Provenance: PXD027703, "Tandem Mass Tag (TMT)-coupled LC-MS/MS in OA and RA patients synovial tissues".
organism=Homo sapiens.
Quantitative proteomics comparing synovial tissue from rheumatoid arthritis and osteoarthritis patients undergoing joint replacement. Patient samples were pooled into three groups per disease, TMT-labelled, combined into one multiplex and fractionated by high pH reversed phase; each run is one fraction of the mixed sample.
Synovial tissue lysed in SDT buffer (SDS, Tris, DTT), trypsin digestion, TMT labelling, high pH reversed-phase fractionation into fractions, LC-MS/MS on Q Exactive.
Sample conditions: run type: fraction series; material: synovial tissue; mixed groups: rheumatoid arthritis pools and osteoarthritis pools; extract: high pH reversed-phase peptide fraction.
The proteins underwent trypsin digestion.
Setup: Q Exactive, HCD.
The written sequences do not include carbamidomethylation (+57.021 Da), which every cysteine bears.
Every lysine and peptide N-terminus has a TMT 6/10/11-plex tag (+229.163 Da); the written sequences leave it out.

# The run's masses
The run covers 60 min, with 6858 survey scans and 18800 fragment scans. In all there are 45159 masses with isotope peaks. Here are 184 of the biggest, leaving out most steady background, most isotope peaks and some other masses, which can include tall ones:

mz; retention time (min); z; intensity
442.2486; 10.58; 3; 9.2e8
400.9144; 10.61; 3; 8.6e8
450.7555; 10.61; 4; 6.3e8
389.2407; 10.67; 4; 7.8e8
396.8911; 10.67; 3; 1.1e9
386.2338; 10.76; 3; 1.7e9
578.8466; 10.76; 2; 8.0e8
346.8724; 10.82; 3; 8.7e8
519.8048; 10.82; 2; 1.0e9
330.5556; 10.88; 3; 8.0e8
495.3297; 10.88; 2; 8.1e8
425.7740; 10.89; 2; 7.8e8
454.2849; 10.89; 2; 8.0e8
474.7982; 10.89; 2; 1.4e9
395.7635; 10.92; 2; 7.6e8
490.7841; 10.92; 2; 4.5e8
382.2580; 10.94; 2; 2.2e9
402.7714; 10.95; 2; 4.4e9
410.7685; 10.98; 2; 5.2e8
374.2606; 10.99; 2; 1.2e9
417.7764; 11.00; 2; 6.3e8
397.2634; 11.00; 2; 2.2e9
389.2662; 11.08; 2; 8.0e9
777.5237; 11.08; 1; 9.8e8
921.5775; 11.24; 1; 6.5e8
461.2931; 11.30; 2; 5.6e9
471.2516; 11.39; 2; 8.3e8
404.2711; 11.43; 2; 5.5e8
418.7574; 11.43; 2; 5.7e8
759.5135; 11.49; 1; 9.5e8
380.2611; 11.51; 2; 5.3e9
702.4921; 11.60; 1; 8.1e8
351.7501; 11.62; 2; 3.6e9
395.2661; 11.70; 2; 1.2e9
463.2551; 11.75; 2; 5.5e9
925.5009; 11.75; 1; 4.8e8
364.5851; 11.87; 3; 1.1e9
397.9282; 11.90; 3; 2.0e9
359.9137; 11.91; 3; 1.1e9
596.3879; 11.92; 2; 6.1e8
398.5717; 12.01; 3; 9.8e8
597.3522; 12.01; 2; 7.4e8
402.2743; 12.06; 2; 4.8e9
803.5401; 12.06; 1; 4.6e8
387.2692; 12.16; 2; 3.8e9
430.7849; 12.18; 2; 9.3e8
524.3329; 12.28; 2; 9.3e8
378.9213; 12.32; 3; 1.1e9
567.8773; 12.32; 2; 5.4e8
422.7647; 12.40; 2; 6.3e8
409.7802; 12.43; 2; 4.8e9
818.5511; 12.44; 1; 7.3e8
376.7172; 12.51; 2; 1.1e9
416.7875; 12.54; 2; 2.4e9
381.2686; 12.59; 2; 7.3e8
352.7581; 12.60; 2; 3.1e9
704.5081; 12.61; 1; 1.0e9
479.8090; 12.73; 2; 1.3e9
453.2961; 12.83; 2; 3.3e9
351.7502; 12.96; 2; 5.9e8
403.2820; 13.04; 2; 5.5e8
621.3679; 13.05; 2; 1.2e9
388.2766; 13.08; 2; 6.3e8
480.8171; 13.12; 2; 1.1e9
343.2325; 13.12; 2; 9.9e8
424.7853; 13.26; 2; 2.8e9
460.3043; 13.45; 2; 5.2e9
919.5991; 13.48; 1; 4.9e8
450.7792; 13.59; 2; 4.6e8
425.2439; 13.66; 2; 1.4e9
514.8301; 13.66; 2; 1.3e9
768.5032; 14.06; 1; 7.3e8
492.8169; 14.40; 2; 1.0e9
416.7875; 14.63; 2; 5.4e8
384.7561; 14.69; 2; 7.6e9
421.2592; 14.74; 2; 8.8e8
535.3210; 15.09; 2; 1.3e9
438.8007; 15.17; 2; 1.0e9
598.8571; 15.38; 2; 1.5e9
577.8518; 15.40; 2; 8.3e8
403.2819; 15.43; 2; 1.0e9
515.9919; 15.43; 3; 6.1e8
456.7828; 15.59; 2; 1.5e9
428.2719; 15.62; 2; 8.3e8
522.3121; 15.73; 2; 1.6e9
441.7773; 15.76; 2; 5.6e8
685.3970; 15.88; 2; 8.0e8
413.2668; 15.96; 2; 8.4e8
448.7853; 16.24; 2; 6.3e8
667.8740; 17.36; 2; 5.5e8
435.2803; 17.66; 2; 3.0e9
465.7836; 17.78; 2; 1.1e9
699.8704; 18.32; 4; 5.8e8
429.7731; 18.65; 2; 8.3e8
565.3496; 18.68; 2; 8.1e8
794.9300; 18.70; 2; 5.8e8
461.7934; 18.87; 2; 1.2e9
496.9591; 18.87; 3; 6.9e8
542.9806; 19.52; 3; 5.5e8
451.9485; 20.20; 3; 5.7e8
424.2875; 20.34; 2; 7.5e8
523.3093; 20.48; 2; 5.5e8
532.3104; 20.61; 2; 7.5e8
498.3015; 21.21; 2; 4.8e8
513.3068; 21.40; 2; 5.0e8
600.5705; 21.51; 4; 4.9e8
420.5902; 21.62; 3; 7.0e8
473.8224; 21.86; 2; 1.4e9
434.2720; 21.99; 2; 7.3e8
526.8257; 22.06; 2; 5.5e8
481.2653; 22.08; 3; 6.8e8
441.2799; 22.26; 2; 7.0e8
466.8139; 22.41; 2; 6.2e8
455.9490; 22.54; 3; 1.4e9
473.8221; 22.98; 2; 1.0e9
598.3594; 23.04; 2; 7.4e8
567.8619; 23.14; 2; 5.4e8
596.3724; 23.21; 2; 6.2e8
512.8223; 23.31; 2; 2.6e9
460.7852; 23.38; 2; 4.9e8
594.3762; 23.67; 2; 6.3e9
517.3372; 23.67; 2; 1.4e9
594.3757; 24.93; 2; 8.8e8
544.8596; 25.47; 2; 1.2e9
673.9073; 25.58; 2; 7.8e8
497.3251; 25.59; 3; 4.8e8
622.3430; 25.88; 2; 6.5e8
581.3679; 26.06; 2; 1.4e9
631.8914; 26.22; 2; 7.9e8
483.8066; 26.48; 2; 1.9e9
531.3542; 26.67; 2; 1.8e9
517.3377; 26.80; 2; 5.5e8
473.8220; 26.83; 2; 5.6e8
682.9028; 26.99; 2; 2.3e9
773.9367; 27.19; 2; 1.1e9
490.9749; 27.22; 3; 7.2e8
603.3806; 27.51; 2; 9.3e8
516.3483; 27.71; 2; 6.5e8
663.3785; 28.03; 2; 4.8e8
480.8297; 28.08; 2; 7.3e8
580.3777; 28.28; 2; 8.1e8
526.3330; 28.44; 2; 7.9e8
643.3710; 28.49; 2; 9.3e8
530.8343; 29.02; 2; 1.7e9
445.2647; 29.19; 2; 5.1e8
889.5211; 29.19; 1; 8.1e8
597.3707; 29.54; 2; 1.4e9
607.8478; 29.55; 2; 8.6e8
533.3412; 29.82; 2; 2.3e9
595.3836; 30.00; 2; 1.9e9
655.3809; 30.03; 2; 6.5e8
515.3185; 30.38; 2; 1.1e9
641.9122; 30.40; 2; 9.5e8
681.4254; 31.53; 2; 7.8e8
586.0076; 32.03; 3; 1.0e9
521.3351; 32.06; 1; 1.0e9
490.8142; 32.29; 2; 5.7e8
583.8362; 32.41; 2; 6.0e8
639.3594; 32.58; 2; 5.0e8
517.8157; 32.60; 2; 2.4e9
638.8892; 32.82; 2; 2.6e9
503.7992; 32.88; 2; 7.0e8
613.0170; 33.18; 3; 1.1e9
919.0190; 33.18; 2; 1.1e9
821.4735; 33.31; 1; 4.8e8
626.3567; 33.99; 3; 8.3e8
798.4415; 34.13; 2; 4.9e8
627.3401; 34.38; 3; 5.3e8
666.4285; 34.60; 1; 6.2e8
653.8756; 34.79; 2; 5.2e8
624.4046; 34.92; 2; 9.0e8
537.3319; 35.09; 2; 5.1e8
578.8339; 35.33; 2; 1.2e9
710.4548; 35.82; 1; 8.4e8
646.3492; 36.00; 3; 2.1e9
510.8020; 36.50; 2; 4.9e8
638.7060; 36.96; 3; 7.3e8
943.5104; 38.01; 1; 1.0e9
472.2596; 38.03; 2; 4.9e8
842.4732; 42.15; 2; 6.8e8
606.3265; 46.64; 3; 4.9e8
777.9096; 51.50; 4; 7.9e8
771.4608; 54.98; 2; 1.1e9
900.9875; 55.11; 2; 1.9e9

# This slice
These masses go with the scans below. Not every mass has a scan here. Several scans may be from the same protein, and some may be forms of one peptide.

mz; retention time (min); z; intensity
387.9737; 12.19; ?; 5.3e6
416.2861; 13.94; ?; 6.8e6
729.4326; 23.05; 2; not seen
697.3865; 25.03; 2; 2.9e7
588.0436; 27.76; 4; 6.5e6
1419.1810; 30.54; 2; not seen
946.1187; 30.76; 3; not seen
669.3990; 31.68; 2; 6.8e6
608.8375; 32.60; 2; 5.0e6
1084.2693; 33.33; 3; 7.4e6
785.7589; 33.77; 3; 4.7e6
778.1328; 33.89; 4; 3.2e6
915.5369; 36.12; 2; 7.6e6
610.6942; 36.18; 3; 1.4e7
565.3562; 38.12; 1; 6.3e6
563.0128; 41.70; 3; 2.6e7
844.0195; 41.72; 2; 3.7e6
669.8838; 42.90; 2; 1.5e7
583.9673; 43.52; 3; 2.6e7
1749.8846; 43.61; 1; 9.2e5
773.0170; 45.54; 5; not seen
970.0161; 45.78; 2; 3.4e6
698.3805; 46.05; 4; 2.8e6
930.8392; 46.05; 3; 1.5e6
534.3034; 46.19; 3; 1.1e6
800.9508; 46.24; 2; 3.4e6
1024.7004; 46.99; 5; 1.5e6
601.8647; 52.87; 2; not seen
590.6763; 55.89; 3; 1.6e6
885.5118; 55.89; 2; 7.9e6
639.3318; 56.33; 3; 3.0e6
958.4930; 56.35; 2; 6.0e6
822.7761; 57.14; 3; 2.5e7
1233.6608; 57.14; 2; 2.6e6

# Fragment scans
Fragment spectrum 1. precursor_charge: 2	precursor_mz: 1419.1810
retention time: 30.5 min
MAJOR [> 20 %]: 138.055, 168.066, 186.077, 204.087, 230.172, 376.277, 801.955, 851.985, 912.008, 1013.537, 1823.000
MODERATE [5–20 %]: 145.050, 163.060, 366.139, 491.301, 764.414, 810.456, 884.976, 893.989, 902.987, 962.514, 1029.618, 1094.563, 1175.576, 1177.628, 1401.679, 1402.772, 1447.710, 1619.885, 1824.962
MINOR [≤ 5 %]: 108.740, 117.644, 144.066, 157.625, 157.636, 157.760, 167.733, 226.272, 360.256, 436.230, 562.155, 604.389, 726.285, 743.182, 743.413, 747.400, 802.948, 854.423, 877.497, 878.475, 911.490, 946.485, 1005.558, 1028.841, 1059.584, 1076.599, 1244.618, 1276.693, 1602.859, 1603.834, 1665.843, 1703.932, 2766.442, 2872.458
Top hit: N[Glycan:HexNAc2Hex5]VTAQICIDK selected as M+1 [good, 90%]
Protein: Collagen alpha-1(VI) chain (COL6A1, P12109)
What each peak is: 138.055 (ox HexNAc fragment); 144.066 (ox HexNAc fragment); 168.066 (ox HexNAc-2H2O); 186.077 (ox HexNAc-H2O); 204.087 (ox HexNAc); 230.172 (cleaved tag); 366.139 (ox HexHexNAc); 376.277 (y1); 491.301 (y2); 604.389 (y3); 743.413 (b5); 747.400 (y4-17); 764.414 (y4); 810.456 (Y0^2+); 877.497 (y5); 912.008 (Y1^2+); 1005.558 (y6); 1013.537 (Y2^2+); 1059.584 (y7-17); 1076.599 (y7); 1094.563 (Y3^2+); 1175.576 (Y4^2+); 1177.628 (y8); 1276.693 (y9); 1823.000 (Y1)

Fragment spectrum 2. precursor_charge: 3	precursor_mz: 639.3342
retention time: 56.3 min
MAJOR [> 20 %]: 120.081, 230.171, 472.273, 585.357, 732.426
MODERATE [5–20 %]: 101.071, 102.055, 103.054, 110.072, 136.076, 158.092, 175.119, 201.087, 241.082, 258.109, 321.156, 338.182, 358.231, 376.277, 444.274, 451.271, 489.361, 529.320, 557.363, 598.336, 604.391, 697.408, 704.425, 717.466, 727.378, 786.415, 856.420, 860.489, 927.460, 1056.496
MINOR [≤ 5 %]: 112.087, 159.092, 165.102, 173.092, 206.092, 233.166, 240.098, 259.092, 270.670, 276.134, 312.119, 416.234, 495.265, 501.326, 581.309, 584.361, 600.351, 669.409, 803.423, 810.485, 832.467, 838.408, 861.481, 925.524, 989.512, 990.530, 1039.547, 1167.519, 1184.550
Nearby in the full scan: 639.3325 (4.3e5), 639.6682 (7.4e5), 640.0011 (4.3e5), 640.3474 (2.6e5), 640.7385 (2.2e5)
Top hit: QNLFQEAEEFLYR [firm, 99%]
Protein: Proteasome activator complex subunit 2 (PSME2, Q9UL46)
What each peak is: 101.071 (imm Q); 102.055 (imm E); 112.087 (imm R-17); 120.081 (imm F); 136.076 (imm Y); 158.092 (y1-17); 173.092 (internal EA-28); 175.119 (y1); 201.087 (internal EA); 230.171 (cleaved tag); 240.098 (internal QE-18); 241.082 (internal EE-18); 258.109 (internal QE); 259.092 (internal EE); 276.134 (internal FQ); 321.156 (y2-17); 338.182 (y2); 358.231 (b1); 444.274 (a2); 451.271 (y3); 472.273 (b2); 557.363 (a3); 581.309 (y4-17); 585.357 (b3); 598.336 (y4); 727.378 (y5); 732.426 (b4); 838.408 (y6-18); 856.420 (y6); 860.489 (b5); 927.460 (y7); 1056.496 (y8); 1184.550 (y9)

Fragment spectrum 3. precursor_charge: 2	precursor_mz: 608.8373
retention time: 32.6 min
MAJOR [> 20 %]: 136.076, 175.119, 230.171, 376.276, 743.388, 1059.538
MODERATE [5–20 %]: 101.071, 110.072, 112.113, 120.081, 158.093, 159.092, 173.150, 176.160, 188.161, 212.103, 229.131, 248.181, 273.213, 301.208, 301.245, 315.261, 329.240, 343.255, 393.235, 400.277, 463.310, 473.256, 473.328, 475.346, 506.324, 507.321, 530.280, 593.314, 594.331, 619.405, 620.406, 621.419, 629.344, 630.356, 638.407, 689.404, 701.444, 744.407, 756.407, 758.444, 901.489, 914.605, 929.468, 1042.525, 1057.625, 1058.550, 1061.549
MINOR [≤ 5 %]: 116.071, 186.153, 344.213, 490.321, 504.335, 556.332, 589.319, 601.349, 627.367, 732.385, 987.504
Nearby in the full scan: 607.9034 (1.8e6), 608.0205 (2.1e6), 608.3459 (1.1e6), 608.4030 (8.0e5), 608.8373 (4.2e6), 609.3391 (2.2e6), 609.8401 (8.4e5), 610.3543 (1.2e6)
Top hit: NEGVNWLR [firm, 99%]
Protein: Charged multivesicular body protein 1a (CHMP1A, Q9HD42)
What each peak is: 158.093 (y1-17); 159.092 (imm W); 175.119 (y1); 230.171 (cleaved tag); 344.213 (b1); 473.256 (b2); 530.280 (b3); 601.349 (a4); 629.344 (b4); 743.388 (b5); 929.468 (b6)

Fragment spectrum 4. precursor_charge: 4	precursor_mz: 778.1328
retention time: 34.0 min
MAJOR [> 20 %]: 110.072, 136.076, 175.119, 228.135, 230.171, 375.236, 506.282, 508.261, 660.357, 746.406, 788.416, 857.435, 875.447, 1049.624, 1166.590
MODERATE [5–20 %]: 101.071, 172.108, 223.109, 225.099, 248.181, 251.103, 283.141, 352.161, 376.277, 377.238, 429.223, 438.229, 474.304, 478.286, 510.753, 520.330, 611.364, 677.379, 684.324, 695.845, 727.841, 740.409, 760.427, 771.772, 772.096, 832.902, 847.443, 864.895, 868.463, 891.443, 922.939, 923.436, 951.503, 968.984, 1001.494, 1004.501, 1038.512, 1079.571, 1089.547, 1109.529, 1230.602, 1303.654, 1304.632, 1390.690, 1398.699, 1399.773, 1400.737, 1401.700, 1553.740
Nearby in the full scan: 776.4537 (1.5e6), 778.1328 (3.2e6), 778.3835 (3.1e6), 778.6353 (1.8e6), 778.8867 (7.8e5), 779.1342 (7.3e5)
Top hit: FEPGQSYAGVVQYSHSQM[Oxidation]QEHVSLR [firm, 99%]
Protein: Collagen alpha-1(VI) chain (COL6A1, P12109)
What each peak is: 101.071 (imm Q); 110.072 (imm H); 136.076 (imm Y); 175.119 (y1); 223.109 (internal SY-28); 225.099 (internal SH); 228.135 (internal VQ); 230.171 (cleaved tag); 251.103 (internal SY); 283.141 (internal PGQ); 375.236 (y3); 377.238 (b1); 474.304 (y4); 478.286 (a2); 506.282 (b2); 508.261 (y8^2+); 611.364 (y5); 660.357 (b4); 684.324 (y11^2+); 695.845 (y12-64^2+); 727.841 (y12^2+); 740.409 (y6); 788.416 (b5); 857.435 (b6-18); 864.895 (y14-17^2+); 868.463 (y7); 875.447 (b6); 922.939 (y15^2+); 923.436 (y15^2+ isotope); 951.503 (y8-64); 1038.512 (b7); 1166.590 (y10-64); 1230.602 (y10); 1303.654 (y11-64); 1390.690 (y12-64); 1553.740 (y13-64)

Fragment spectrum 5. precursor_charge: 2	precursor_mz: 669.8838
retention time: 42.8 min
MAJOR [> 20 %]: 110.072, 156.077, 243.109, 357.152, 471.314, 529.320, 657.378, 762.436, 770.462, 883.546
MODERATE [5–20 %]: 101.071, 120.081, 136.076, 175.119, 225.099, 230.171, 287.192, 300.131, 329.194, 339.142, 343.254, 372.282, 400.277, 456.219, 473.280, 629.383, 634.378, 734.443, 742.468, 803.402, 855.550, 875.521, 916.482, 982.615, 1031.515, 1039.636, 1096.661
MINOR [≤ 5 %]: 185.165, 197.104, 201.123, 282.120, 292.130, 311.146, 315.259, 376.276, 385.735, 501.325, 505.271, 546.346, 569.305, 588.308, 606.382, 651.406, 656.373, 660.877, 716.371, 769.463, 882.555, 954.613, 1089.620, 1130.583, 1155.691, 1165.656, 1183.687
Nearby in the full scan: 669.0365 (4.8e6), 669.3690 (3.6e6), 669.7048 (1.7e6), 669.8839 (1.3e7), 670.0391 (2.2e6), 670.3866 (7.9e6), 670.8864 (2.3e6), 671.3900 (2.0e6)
Top hit: GLEQLLVGGSH [firm, 99%]
Protein: Collagen alpha-1(VI) chain (COL6A1, P12109)
What each peak is: 101.071 (imm Q); 110.072 (imm H); 156.077 (y1); 225.099 (y2-18); 230.171 (cleaved tag); 243.109 (y2); 282.120 (y3-18); 287.192 (b1); 300.131 (y3); 339.142 (y4-18); 357.152 (y4); 372.282 (a2); 400.277 (b2); 456.219 (y5); 501.325 (a3); 529.320 (b3); 569.305 (y6); 629.383 (a4); 657.378 (b4); 660.877 (precursor-18^2+); 742.468 (a5); 770.462 (b5); 855.550 (a6); 883.546 (b6); 982.615 (b7); 1039.636 (b8); 1096.661 (b9); 1155.691 (a10); 1183.687 (b10)

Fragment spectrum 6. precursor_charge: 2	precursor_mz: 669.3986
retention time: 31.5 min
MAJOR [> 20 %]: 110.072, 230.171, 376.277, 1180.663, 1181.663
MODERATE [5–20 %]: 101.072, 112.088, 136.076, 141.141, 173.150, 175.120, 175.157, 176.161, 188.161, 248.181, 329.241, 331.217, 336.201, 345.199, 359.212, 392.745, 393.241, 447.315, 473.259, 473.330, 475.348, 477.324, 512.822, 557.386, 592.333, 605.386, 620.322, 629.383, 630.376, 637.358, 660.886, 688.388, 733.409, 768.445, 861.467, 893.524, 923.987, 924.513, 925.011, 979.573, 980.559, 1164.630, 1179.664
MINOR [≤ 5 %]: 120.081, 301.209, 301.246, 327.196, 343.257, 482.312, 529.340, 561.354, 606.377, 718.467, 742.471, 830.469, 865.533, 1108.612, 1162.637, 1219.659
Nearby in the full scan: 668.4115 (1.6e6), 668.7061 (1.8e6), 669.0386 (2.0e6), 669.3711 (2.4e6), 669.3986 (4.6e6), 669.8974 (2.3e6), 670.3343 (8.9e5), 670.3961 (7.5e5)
Top hit: ENFLQTK [firm, 99%]
Protein: Large ribosomal subunit protein uL1m (MRPL1, Q9BYD6)
What each peak is: 101.072 (imm Q); 120.081 (imm F); 230.171 (cleaved tag); 331.217 (a1); 359.212 (b1); 376.277 (y1); 473.259 (b2); 477.324 (y2); 592.333 (a3); 605.386 (y3); 620.322 (b3); 660.886 (precursor-17^2+); 718.467 (y4); 733.409 (b4); 861.467 (b5); 865.533 (y5); 979.573 (y6)

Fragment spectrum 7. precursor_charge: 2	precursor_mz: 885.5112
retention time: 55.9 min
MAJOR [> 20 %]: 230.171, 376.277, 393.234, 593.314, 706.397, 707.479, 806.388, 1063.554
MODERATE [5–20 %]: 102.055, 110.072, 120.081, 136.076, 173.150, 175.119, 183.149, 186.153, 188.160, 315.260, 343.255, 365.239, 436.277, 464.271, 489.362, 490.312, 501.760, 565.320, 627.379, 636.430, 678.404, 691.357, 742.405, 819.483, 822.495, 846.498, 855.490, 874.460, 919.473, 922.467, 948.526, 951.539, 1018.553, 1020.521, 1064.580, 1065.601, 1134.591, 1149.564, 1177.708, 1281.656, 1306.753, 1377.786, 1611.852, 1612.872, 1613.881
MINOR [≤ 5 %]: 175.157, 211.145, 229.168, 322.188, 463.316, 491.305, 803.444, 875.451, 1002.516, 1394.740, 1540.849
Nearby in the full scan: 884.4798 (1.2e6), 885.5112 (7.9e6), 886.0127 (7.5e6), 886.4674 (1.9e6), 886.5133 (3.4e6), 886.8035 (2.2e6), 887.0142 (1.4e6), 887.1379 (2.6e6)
Top hit: YAELLEDAFLK [firm, 99%]
Protein: Collagen alpha-1(VI) chain (COL6A1, P12109)
What each peak is: 102.055 (imm E); 120.081 (imm F); 136.076 (imm Y); 230.171 (cleaved tag); 365.239 (a1); 376.277 (y1); 393.234 (b1); 436.277 (a2); 464.271 (b2); 489.362 (y2); 565.320 (a3); 593.314 (b3); 636.430 (y3); 678.404 (a4); 706.397 (b4); 819.483 (b5); 822.495 (y5); 948.526 (b6); 951.539 (y6); 1063.554 (b7); 1134.591 (b8); 1177.708 (y8); 1281.656 (b9); 1306.753 (y9); 1377.786 (y10); 1394.740 (b10)

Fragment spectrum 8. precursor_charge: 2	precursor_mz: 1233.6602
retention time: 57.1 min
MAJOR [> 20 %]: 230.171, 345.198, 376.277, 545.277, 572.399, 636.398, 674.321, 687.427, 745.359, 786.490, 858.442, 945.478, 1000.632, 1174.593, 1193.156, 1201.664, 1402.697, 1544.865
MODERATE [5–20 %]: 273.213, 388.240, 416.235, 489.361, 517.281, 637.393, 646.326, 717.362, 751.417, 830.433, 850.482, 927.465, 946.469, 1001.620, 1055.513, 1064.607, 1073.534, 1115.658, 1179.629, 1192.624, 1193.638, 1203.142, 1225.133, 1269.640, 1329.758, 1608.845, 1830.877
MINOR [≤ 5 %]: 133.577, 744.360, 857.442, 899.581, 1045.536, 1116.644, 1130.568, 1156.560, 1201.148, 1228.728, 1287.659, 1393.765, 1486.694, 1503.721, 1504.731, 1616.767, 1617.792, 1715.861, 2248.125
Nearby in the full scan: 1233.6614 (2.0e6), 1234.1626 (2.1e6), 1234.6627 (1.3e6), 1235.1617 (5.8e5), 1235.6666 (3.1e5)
Top hit: DAEEAISQTIDTIVDM[Oxidation]IK [firm, 99%]
Protein: Collagen alpha-1(VI) chain (COL6A1, P12109)
What each peak is: 230.171 (cleaved tag); 345.198 (b1); 376.277 (y1); 388.240 (a2); 416.235 (b2); 489.361 (y2); 517.281 (a3); 545.277 (b3); 572.399 (y3-64); 636.398 (y3); 646.326 (a4); 674.321 (b4); 687.427 (y4-64); 717.362 (a5); 745.359 (b5); 751.417 (y4); 786.490 (y5-64); 850.482 (y5); 858.442 (b6); 899.581 (y6-64); 927.465 (b7-18); 945.478 (b7); 1000.632 (y7-64); 1045.536 (a8); 1055.513 (b8-18); 1064.607 (y7); 1073.534 (b8); 1115.658 (y8-64); 1156.560 (b9-18); 1174.593 (b9); 1179.629 (y8); 1201.664 (precursor-64^2+); 1225.133 (precursor-17^2+); 1269.640 (b10-18); 1287.659 (b10); 1393.765 (y10); 1402.697 (b11); 1486.694 (b12-17); 1503.721 (b12); 1504.731 (b12 isotope); 1608.845 (y12); 1715.861 (b14)

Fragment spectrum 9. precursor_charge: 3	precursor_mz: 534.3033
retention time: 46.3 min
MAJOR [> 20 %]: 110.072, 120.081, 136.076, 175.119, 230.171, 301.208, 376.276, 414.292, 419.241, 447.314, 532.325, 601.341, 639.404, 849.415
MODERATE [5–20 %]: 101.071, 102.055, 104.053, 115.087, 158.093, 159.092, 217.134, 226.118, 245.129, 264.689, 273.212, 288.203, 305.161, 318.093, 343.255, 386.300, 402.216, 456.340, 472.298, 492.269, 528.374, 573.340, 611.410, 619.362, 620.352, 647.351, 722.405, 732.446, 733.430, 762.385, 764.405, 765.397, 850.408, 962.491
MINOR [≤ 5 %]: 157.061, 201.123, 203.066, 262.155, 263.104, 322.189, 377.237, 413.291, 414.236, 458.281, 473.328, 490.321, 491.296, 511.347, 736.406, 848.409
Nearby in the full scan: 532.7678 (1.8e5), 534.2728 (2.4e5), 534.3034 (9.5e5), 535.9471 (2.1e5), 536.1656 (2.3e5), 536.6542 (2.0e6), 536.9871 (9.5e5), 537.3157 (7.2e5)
Top hit: ALPQLSDDIPFR [firm, 99%]
Protein: Endoplasmic reticulum lectin 1 (ERLEC1, Q96DZ1)
What each peak is: 101.071 (imm Q); 120.081 (imm F); 158.093 (y1-17); 175.119 (y1); 201.123 (internal LS); 203.066 (internal SD); 217.134 (internal PF-28); 226.118 (internal PQ); 230.171 (cleaved tag); 245.129 (internal PF); 273.212 (a1); 301.208 (b1); 305.161 (y2-17); 318.093 (internal SDD); 322.189 (y2); 386.300 (a2); 402.216 (y3-17); 414.292 (b2); 419.241 (y3); 511.347 (b3); 532.325 (y4); 611.410 (a4); 639.404 (b4); 647.351 (y5); 762.385 (y6); 849.415 (y7); 962.491 (y8)

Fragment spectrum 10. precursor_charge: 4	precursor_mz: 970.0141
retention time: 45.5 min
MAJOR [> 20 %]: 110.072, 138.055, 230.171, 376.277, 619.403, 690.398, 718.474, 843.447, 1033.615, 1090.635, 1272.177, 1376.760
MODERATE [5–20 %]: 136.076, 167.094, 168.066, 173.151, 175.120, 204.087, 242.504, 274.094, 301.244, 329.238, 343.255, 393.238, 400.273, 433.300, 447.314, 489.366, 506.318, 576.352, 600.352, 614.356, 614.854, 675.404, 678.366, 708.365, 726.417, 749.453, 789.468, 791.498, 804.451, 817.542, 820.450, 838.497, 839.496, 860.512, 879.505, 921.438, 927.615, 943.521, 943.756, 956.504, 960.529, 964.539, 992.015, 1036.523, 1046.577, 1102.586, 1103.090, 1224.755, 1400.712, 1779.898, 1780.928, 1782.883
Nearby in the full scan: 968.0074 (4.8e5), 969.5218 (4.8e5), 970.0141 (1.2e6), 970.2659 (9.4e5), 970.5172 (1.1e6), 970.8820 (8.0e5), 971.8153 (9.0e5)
Top hit: YLIVVTDGHP[Oxidation]LEGYKEPCGGLEDAVNEAK [fair, 65%]; YLIVVTDGHPLEGYKEP[Oxidation]CGGLEDAVNEAK [speculative, 5%]; anything else [speculative, 30%]
The site of the modification is ambiguous.
Protein: Collagen alpha-1(VI) chain (COL6A1, P12109), if the peptide is right
What each peak is (first sequence): 110.072 (imm H); 136.076 (imm Y); 230.171 (cleaved tag); 376.277 (y1); 393.238 (b1); 447.314 (y2); 506.318 (b2); 576.352 (y3); 614.356 (b9^2+); 614.854 (b9^2+ isotope); 619.403 (b3); 690.398 (y4); 718.474 (b4); 789.468 (y5); 817.542 (b5); 820.450 (b13^2+); 860.512 (y6); 1033.615 (b7); 1090.635 (b8)

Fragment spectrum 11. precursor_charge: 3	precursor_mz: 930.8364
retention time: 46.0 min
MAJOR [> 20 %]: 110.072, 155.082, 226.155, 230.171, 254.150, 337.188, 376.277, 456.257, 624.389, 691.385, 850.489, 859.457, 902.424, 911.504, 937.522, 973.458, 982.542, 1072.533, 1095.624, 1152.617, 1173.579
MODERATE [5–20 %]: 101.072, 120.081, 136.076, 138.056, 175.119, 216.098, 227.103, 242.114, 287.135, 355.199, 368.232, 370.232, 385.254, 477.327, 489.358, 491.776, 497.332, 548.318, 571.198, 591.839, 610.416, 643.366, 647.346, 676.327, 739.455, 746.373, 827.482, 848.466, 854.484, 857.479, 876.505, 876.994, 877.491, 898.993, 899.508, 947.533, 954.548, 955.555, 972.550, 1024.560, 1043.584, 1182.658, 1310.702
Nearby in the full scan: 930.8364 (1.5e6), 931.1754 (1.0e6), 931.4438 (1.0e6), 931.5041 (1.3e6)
Top hit: GPLLEDGALSQAVSAGASSPEFTK [firm, 99%]
Protein: Protein FAM98A (FAM98A, Q8NCA5)
What each peak is: 101.072 (imm Q); 120.081 (imm F); 216.098 (internal SAG); 230.171 (cleaved tag); 287.135 (internal SQA); 376.277 (y1); 477.327 (y2); 497.332 (b3); 610.416 (b4); 624.389 (y3); 739.455 (b5); 850.489 (y5); 854.484 (b6); 911.504 (b7); 937.522 (y6); 954.548 (a8); 982.542 (b8); 1024.560 (y7); 1095.624 (b9); 1152.617 (y9); 1182.658 (b10); 1310.702 (b11)

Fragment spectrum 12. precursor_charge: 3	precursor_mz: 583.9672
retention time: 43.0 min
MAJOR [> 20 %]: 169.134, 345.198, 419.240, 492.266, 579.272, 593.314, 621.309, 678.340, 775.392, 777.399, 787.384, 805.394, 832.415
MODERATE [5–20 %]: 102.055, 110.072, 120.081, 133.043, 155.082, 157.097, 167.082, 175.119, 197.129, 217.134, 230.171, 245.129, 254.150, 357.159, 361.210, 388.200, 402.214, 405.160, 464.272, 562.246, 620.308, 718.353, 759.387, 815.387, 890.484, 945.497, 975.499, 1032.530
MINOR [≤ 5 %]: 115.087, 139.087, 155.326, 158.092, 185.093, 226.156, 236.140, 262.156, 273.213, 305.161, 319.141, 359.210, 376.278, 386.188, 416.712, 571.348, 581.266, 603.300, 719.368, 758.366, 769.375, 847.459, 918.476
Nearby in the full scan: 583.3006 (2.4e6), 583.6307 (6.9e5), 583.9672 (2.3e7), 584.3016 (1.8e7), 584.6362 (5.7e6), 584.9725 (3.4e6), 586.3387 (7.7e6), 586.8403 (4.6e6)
Top hit: DFEPSLGPVCPFR [firm, 99%]
Protein: Decorin (DCN, P07585)
What each peak is: 102.055 (imm E); 120.081 (imm F); 133.043 (imm C(cam)); 155.082 (internal GP); 157.097 (internal PS-28); 158.092 (y1-17); 167.082 (internal PS-18); 169.134 (internal PV-28); 175.119 (y1); 185.093 (internal PS); 197.129 (internal PV); 217.134 (internal PF-28); 230.171 (cleaved tag); 245.129 (internal PF); 254.150 (internal GPV); 305.161 (y2-17); 345.198 (b1); 357.159 (internal PVC); 388.200 (y6^2+); 402.214 (y3-17); 405.160 (internal CPF); 416.712 (y7^2+); 419.240 (y3); 464.272 (a2); 492.266 (b2); 562.246 (y4-17); 579.272 (y4); 593.314 (a3); 603.300 (b3-18); 621.309 (b3); 678.340 (y5); 758.366 (y6-17); 775.392 (y6); 777.399 (a5); 787.384 (b5-18); 805.394 (b5); 815.387 (y7-17); 832.415 (y7); 890.484 (a6); 918.476 (b6); 945.497 (y8); 975.499 (b7); 1032.530 (y9)

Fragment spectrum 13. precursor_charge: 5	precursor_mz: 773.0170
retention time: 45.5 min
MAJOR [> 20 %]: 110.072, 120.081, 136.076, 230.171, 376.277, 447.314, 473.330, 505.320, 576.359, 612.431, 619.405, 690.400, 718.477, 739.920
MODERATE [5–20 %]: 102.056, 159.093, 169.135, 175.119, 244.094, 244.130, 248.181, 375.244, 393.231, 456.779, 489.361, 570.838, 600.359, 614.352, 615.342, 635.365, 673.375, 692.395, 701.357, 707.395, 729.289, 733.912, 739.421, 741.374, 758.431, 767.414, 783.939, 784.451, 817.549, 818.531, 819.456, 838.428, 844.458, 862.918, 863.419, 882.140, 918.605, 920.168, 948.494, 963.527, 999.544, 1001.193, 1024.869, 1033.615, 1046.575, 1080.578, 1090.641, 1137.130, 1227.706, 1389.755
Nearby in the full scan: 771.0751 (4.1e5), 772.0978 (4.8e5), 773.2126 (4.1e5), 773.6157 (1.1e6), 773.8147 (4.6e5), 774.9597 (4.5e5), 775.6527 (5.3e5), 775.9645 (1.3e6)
Top hit: YLIVVTDGHPLEGYKEPCGGLEDAVNEAK [firm, 99%]
Protein: Collagen alpha-1(VI) chain (COL6A1, P12109)
What each peak is: 102.056 (imm E); 110.072 (imm H); 136.076 (imm Y); 230.171 (cleaved tag); 244.094 (internal NE); 376.277 (y1); 393.231 (b1); 447.314 (y2); 576.359 (y3); 614.352 (b9^2+); 619.405 (b3); 673.375 (y4-17); 690.400 (y4); 707.395 (internal EGYK); 718.477 (b4); 758.431 (b16^3+); 783.939 (b12^2+); 817.549 (b5); 882.140 (b20^3+); 918.605 (b6); 1001.193 (b23^3+); 1024.869 (b24^3+); 1033.615 (b7); 1090.641 (b8); 1137.130 (b16^2+); 1227.706 (b9)

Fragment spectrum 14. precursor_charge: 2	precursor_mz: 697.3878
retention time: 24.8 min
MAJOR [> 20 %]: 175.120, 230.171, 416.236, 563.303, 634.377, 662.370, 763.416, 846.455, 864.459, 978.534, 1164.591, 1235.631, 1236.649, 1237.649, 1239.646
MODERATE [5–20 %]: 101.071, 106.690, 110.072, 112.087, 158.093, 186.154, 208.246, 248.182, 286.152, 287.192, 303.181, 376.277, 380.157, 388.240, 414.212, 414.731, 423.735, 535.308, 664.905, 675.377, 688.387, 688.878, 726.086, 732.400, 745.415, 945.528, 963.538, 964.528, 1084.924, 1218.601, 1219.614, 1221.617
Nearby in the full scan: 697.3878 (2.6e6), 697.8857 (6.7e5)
Top hit: GEFVTTVQQR [firm, 99%]
Protein: Malate dehydrogenase, cytoplasmic (MDH1, P40925)
What each peak is: 101.071 (imm Q); 112.087 (imm R-17); 158.093 (y1-17); 175.120 (y1); 230.171 (cleaved tag); 286.152 (y2-17); 287.192 (b1); 303.181 (y2); 388.240 (a2); 414.212 (y3-17); 416.236 (b2); 535.308 (a3); 563.303 (b3); 634.377 (a4); 662.370 (b4); 688.387 (precursor-18^2+); 688.878 (precursor-17^2+); 732.400 (y6); 745.415 (b5-18); 763.416 (b5); 846.455 (b6-18); 864.459 (b6); 945.528 (b7-18); 963.538 (b7); 978.534 (y8)

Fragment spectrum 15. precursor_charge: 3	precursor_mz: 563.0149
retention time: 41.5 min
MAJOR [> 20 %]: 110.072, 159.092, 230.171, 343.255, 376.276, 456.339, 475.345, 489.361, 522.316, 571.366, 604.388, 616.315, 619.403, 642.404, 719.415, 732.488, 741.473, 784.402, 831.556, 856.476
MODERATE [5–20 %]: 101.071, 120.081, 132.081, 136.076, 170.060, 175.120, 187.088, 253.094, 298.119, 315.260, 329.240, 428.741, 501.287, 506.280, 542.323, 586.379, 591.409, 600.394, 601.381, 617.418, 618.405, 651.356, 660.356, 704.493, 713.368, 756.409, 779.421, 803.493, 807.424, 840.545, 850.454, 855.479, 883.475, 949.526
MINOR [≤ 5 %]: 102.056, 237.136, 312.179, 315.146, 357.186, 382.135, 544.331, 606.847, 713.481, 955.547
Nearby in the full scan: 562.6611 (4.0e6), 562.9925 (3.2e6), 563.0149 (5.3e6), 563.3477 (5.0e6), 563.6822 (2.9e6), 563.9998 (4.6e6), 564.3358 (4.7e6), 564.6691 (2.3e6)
Top hit: IIYIVHDEVK [firm, 99%]
Protein: Proteasome subunit alpha type-3 (PSMA3, P25788)
What each peak is: 102.056 (imm E); 110.072 (imm H); 136.076 (imm Y); 230.171 (cleaved tag); 237.136 (internal VH); 253.094 (internal HD); 315.260 (a1); 343.255 (b1); 376.276 (y1); 382.135 (internal HDE); 428.741 (y5^2+); 456.339 (b2); 475.345 (y2); 542.323 (b7^2+); 586.379 (y3-18); 591.409 (a3); 604.388 (y3); 606.847 (b8^2+); 619.403 (b3); 704.493 (a4); 719.415 (y4); 732.488 (b4); 831.556 (b5); 856.476 (y5); 955.547 (y6)
Likely co-fragmented peptide: ILDAVVAQEPLHR (3+), giving 175.120 (y1); 312.179 (y2); 522.316 (y4); 571.366 (b3); 642.404 (b4); 651.356 (y5); 741.473 (b5); 779.421 (y6); 840.545 (b6); 850.454 (y7); 949.526 (y8)

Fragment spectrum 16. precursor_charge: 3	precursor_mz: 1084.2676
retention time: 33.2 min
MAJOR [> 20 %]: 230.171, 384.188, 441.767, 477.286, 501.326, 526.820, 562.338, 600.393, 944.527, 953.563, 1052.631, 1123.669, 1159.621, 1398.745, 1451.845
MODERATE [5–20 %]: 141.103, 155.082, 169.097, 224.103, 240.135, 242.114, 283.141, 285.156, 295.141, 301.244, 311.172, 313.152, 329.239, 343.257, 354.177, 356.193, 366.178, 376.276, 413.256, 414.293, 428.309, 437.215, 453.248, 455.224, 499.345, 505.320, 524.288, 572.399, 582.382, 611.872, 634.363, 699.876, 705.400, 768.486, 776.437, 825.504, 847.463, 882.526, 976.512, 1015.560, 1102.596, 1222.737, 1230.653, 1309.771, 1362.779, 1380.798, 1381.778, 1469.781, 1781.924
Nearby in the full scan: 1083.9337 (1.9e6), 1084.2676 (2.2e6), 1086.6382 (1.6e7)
Top hit: LGAPLSGLQGLPECTRCGHGIVGTIVK selected as M+2 [tentative, 55%]; anything else [tentative, 45%]
Protein: PDZ and LIM domain protein 4 (PDLIM4, P50479), if the peptide is right
What each peak is: 230.171 (cleaved tag); 343.257 (b1); 376.276 (y1); 768.486 (b6); 825.504 (b7); 1123.669 (b10)

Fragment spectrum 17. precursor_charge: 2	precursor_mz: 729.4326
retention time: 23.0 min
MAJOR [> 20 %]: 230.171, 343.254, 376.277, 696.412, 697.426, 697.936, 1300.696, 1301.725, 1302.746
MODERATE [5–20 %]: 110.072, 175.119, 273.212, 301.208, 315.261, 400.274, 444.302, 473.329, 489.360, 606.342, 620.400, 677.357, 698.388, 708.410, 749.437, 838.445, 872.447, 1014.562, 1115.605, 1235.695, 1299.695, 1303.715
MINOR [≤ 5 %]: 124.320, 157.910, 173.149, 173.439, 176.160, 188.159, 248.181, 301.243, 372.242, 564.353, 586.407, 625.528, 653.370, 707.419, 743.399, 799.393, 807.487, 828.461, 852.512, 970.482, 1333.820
Top hit: ITHQEMIK [firm, 99%]
Protein: Methylthioribulose-1-phosphate dehydratase (APIP, Q96GX9)
What each peak is: 110.072 (imm H); 230.171 (cleaved tag); 315.261 (a1); 343.254 (b1); 376.277 (y1); 444.302 (b2); 489.360 (y2); 620.400 (y3); 749.437 (y4); 1014.562 (y6); 1115.605 (y7)

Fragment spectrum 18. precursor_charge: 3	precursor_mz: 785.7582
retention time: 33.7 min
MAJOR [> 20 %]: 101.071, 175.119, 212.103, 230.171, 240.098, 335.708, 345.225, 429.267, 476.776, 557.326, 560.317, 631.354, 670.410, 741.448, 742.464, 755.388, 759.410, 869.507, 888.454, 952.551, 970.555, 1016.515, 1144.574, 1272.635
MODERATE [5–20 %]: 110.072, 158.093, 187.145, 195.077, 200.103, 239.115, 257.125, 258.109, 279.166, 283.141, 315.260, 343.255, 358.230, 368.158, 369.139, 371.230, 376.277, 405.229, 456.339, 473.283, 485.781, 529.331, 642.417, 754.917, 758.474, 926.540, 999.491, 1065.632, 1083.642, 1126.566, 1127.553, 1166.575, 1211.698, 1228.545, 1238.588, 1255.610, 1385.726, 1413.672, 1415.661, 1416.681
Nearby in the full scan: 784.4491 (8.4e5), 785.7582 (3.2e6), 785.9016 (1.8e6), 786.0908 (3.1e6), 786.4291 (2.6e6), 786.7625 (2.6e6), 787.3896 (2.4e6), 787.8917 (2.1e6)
Top hit: QAQLAQTLQQQEQASQGLR [firm, 99%]
Protein: Nuclear mitotic apparatus protein 1 (NUMA1, Q14980)
What each peak is: 101.071 (imm Q); 158.093 (y1-17); 175.119 (y1); 200.103 (internal AQ); 230.171 (cleaved tag); 240.098 (internal QE-18); 257.125 (internal QQ); 258.109 (internal QE); 345.225 (y3); 358.230 (b1); 429.267 (b2); 473.283 (y4); 529.331 (a3); 557.326 (b3); 560.317 (y5); 631.354 (y6); 642.417 (a4); 670.410 (b4); 741.448 (b5); 759.410 (y7); 869.507 (b6); 888.454 (y8); 952.551 (b7-18); 970.555 (b7); 999.491 (y9-17); 1016.515 (y9); 1065.632 (b8-18); 1083.642 (b8); 1126.566 (y10-18); 1127.553 (y10-17); 1144.574 (y10); 1211.698 (b9); 1255.610 (y11-17); 1272.635 (y11); 1385.726 (y12)

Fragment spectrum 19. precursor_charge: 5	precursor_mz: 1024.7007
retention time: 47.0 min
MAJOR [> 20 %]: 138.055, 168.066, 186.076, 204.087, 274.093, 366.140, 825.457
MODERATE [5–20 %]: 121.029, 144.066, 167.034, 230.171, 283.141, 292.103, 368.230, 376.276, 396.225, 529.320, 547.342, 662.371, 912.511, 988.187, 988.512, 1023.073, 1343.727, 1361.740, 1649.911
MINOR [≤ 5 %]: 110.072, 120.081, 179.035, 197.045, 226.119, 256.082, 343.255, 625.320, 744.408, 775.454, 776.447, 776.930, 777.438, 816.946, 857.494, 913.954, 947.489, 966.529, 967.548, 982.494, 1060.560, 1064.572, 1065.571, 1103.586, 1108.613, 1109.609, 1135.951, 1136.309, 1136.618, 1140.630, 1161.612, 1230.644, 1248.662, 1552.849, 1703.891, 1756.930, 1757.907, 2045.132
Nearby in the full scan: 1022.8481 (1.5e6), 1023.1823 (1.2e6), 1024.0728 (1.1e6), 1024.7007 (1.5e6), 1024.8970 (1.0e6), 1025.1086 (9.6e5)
Top hit: unidentified

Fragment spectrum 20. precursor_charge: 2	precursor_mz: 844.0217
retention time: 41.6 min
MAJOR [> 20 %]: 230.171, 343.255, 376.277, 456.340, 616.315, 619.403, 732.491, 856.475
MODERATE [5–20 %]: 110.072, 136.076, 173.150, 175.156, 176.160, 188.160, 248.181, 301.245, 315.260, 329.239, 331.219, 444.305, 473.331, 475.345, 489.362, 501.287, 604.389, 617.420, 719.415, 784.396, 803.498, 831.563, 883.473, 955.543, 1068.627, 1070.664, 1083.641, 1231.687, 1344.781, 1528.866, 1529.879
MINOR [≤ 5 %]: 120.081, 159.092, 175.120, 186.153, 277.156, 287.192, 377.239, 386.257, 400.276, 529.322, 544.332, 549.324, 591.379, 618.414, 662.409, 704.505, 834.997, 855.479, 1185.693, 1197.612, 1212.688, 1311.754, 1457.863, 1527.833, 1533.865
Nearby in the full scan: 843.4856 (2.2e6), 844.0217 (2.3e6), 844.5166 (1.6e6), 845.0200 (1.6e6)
The same neutral mass as scan 15, in a different charge state and at about the same time. The peaks in common include scan 15's b4, b5, y1, y2, y3, y4, y5 and y6.
Top hit: IIYIVHDEVK [good, 90%]
Protein: Proteasome subunit alpha type-3 (PSMA3, P25788)
What each peak is: 110.072 (imm H); 136.076 (imm Y); 230.171 (cleaved tag); 277.156 (internal IY); 315.260 (a1); 343.255 (b1); 376.277 (y1); 456.340 (b2); 475.345 (y2); 604.389 (y3); 619.403 (b3); 719.415 (y4); 732.491 (b4); 831.563 (b5); 856.475 (y5); 955.543 (y6); 1068.627 (y7); 1083.641 (b7); 1212.688 (b8); 1231.687 (y8); 1311.754 (b9); 1344.781 (y9)

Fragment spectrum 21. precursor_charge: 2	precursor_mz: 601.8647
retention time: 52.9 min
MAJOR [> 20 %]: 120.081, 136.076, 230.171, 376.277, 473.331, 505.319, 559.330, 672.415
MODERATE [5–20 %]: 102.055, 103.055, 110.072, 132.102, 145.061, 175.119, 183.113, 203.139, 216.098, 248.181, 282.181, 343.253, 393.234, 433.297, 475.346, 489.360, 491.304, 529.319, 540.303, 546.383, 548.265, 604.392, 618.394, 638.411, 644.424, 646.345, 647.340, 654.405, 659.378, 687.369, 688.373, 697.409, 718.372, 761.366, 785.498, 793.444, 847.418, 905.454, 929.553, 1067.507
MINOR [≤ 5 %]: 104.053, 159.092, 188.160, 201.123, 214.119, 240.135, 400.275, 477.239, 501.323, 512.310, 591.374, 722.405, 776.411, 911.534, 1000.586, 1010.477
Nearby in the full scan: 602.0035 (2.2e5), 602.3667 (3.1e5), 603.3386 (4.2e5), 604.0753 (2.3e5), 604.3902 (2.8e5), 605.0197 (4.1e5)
Top hit: LESIISGAAL [firm, 99%]
Protein: Catenin alpha-1 (CTNNA1, P35221) (or a close relative)
What each peak is: 102.055 (imm E); 132.102 (y1); 203.139 (y2); 230.171 (cleaved tag); 343.253 (b1); 559.330 (b3); 644.424 (a4); 654.405 (b4-18); 672.415 (b4); 785.498 (b5); 911.534 (b7-18); 929.553 (b7); 1000.586 (b8)

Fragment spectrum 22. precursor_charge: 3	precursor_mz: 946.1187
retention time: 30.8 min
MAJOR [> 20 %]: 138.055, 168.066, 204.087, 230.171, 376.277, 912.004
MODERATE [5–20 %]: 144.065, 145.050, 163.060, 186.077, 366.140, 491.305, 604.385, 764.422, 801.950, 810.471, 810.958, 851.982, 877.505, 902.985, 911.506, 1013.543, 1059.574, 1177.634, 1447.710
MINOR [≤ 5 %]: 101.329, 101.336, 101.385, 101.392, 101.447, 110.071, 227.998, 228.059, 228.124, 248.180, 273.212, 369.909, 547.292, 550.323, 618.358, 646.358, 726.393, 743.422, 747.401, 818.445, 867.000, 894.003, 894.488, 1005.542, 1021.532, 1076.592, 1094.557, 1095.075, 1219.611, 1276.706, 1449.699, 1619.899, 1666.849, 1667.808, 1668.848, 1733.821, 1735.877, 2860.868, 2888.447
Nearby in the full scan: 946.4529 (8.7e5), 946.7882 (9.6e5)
Top hit: N[Glycan:HexNAc2Hex5]VTAQICIDK [good, 90%]
Protein: Collagen alpha-1(VI) chain (COL6A1, P12109)
What each peak is: 138.055 (ox HexNAc fragment); 144.065 (ox HexNAc fragment); 168.066 (ox HexNAc-2H2O); 186.077 (ox HexNAc-H2O); 204.087 (ox HexNAc); 230.171 (cleaved tag); 366.140 (ox HexHexNAc); 376.277 (y1); 491.305 (y2); 604.385 (y3); 726.393 (b5-17); 743.422 (b5); 747.401 (y4-17); 764.422 (y4); 810.471 (Y0^2+); 877.505 (y5); 912.004 (Y1^2+); 1005.542 (y6); 1013.543 (Y2^2+); 1059.574 (y7-17); 1076.592 (y7); 1094.557 (Y3^2+); 1177.634 (y8); 1276.706 (y9); 1619.899 (Y0)

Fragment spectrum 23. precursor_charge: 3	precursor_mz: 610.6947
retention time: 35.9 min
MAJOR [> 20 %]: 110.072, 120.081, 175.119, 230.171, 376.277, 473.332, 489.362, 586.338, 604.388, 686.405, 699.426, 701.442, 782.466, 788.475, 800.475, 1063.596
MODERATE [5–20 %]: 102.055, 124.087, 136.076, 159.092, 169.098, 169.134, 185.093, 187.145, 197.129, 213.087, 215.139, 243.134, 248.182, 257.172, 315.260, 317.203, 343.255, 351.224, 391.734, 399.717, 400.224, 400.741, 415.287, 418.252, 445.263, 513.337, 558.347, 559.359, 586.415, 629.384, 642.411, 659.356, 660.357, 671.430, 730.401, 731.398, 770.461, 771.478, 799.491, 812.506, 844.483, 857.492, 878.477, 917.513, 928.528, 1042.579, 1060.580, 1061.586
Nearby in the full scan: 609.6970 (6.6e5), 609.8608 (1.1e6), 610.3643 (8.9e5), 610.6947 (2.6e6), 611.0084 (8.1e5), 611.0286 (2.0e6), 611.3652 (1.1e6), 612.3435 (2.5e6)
Top hit: STPAITLESPDIK [firm, 99%]
Protein: NADH-cytochrome b5 reductase 3 (CYB5R3, P00387)
What each peak is: 102.055 (imm E); 230.171 (cleaved tag); 317.203 (b1); 351.224 (y4^2+); 376.277 (y1); 418.252 (b2); 489.362 (y2); 558.347 (a4); 586.338 (b4); 604.388 (y3); 671.430 (a5); 699.426 (b5); 701.442 (y4); 770.461 (y5-18); 782.466 (b6-18); 788.475 (y5); 800.475 (b6); 917.513 (y6)

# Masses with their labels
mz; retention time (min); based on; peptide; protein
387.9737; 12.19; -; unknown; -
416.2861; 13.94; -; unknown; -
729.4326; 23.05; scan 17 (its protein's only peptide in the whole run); ITHQEMIK; APIP (rests on one peptide)
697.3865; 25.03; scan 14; GEFVTTVQQR; MDH1
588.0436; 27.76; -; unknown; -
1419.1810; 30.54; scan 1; N[Glycan:HexNAc2Hex5]VTAQICIDK selected as M+1; COL6A1
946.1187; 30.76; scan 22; N[Glycan:HexNAc2Hex5]VTAQICIDK; COL6A1
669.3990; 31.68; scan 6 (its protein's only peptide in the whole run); ENFLQTK; MRPL1 (rests on one peptide)
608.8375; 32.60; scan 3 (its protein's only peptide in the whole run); NEGVNWLR; CHMP1A (rests on one peptide)
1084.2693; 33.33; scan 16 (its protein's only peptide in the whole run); LGAPLSGLQGLPECTRCGHGIVGTIVK selected as M+2 (uncertain); PDLIM4, if the peptide is right (rests on one peptide)
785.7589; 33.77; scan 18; QAQLAQTLQQQEQASQGLR; NUMA1
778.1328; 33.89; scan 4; FEPGQSYAGVVQYSHSQM[Oxidation]QEHVSLR; COL6A1
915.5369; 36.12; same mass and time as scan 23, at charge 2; STPAITLESPDIK; CYB5R3
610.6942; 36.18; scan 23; STPAITLESPDIK; CYB5R3
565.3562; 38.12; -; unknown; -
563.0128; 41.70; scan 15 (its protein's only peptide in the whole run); IIYIVHDEVK; PSMA3 (rests on one peptide)
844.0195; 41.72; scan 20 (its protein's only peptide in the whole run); IIYIVHDEVK; PSMA3 (rests on one peptide)
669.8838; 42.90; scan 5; GLEQLLVGGSH; COL6A1
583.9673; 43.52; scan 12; DFEPSLGPVCPFR; DCN
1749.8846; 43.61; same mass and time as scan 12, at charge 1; DFEPSLGPVCPFR; DCN
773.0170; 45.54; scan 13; YLIVVTDGHPLEGYKEPCGGLEDAVNEAK; COL6A1
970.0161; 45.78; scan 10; YLIVVTDGHP[Oxidation]LEGYKEPCGGLEDAVNEAK (uncertain); COL6A1, if the peptide is right
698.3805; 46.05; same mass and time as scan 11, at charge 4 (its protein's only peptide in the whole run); GPLLEDGALSQAVSAGASSPEFTK; FAM98A (rests on one peptide)
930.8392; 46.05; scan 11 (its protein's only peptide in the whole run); GPLLEDGALSQAVSAGASSPEFTK; FAM98A (rests on one peptide)
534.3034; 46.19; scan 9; ALPQLSDDIPFR; ERLEC1
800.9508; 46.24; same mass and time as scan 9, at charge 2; ALPQLSDDIPFR; ERLEC1
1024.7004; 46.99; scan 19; unknown; -
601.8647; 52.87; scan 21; LESIISGAAL; CTNNA1 (or a close relative)
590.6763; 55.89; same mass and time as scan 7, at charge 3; YAELLEDAFLK; COL6A1
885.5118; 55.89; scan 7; YAELLEDAFLK; COL6A1
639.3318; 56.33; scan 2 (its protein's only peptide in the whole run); QNLFQEAEEFLYR; PSME2 (rests on one peptide)
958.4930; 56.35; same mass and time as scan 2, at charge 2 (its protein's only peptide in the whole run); QNLFQEAEEFLYR; PSME2 (rests on one peptide)
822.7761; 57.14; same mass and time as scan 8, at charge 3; DAEEAISQTIDTIVDM[Oxidation]IK; COL6A1
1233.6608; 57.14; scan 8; DAEEAISQTIDTIVDM[Oxidation]IK; COL6A1

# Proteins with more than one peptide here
- Scans 1, 4, 5, 7, 8, 13 and 22: 6 peptides of Collagen alpha-1(VI) chain (COL6A1, P12109). These scans cover residues 136-146, 152-180, 223-240, 653-677 and 793-813 of its 1028 residues. Scan 10 may belong here too.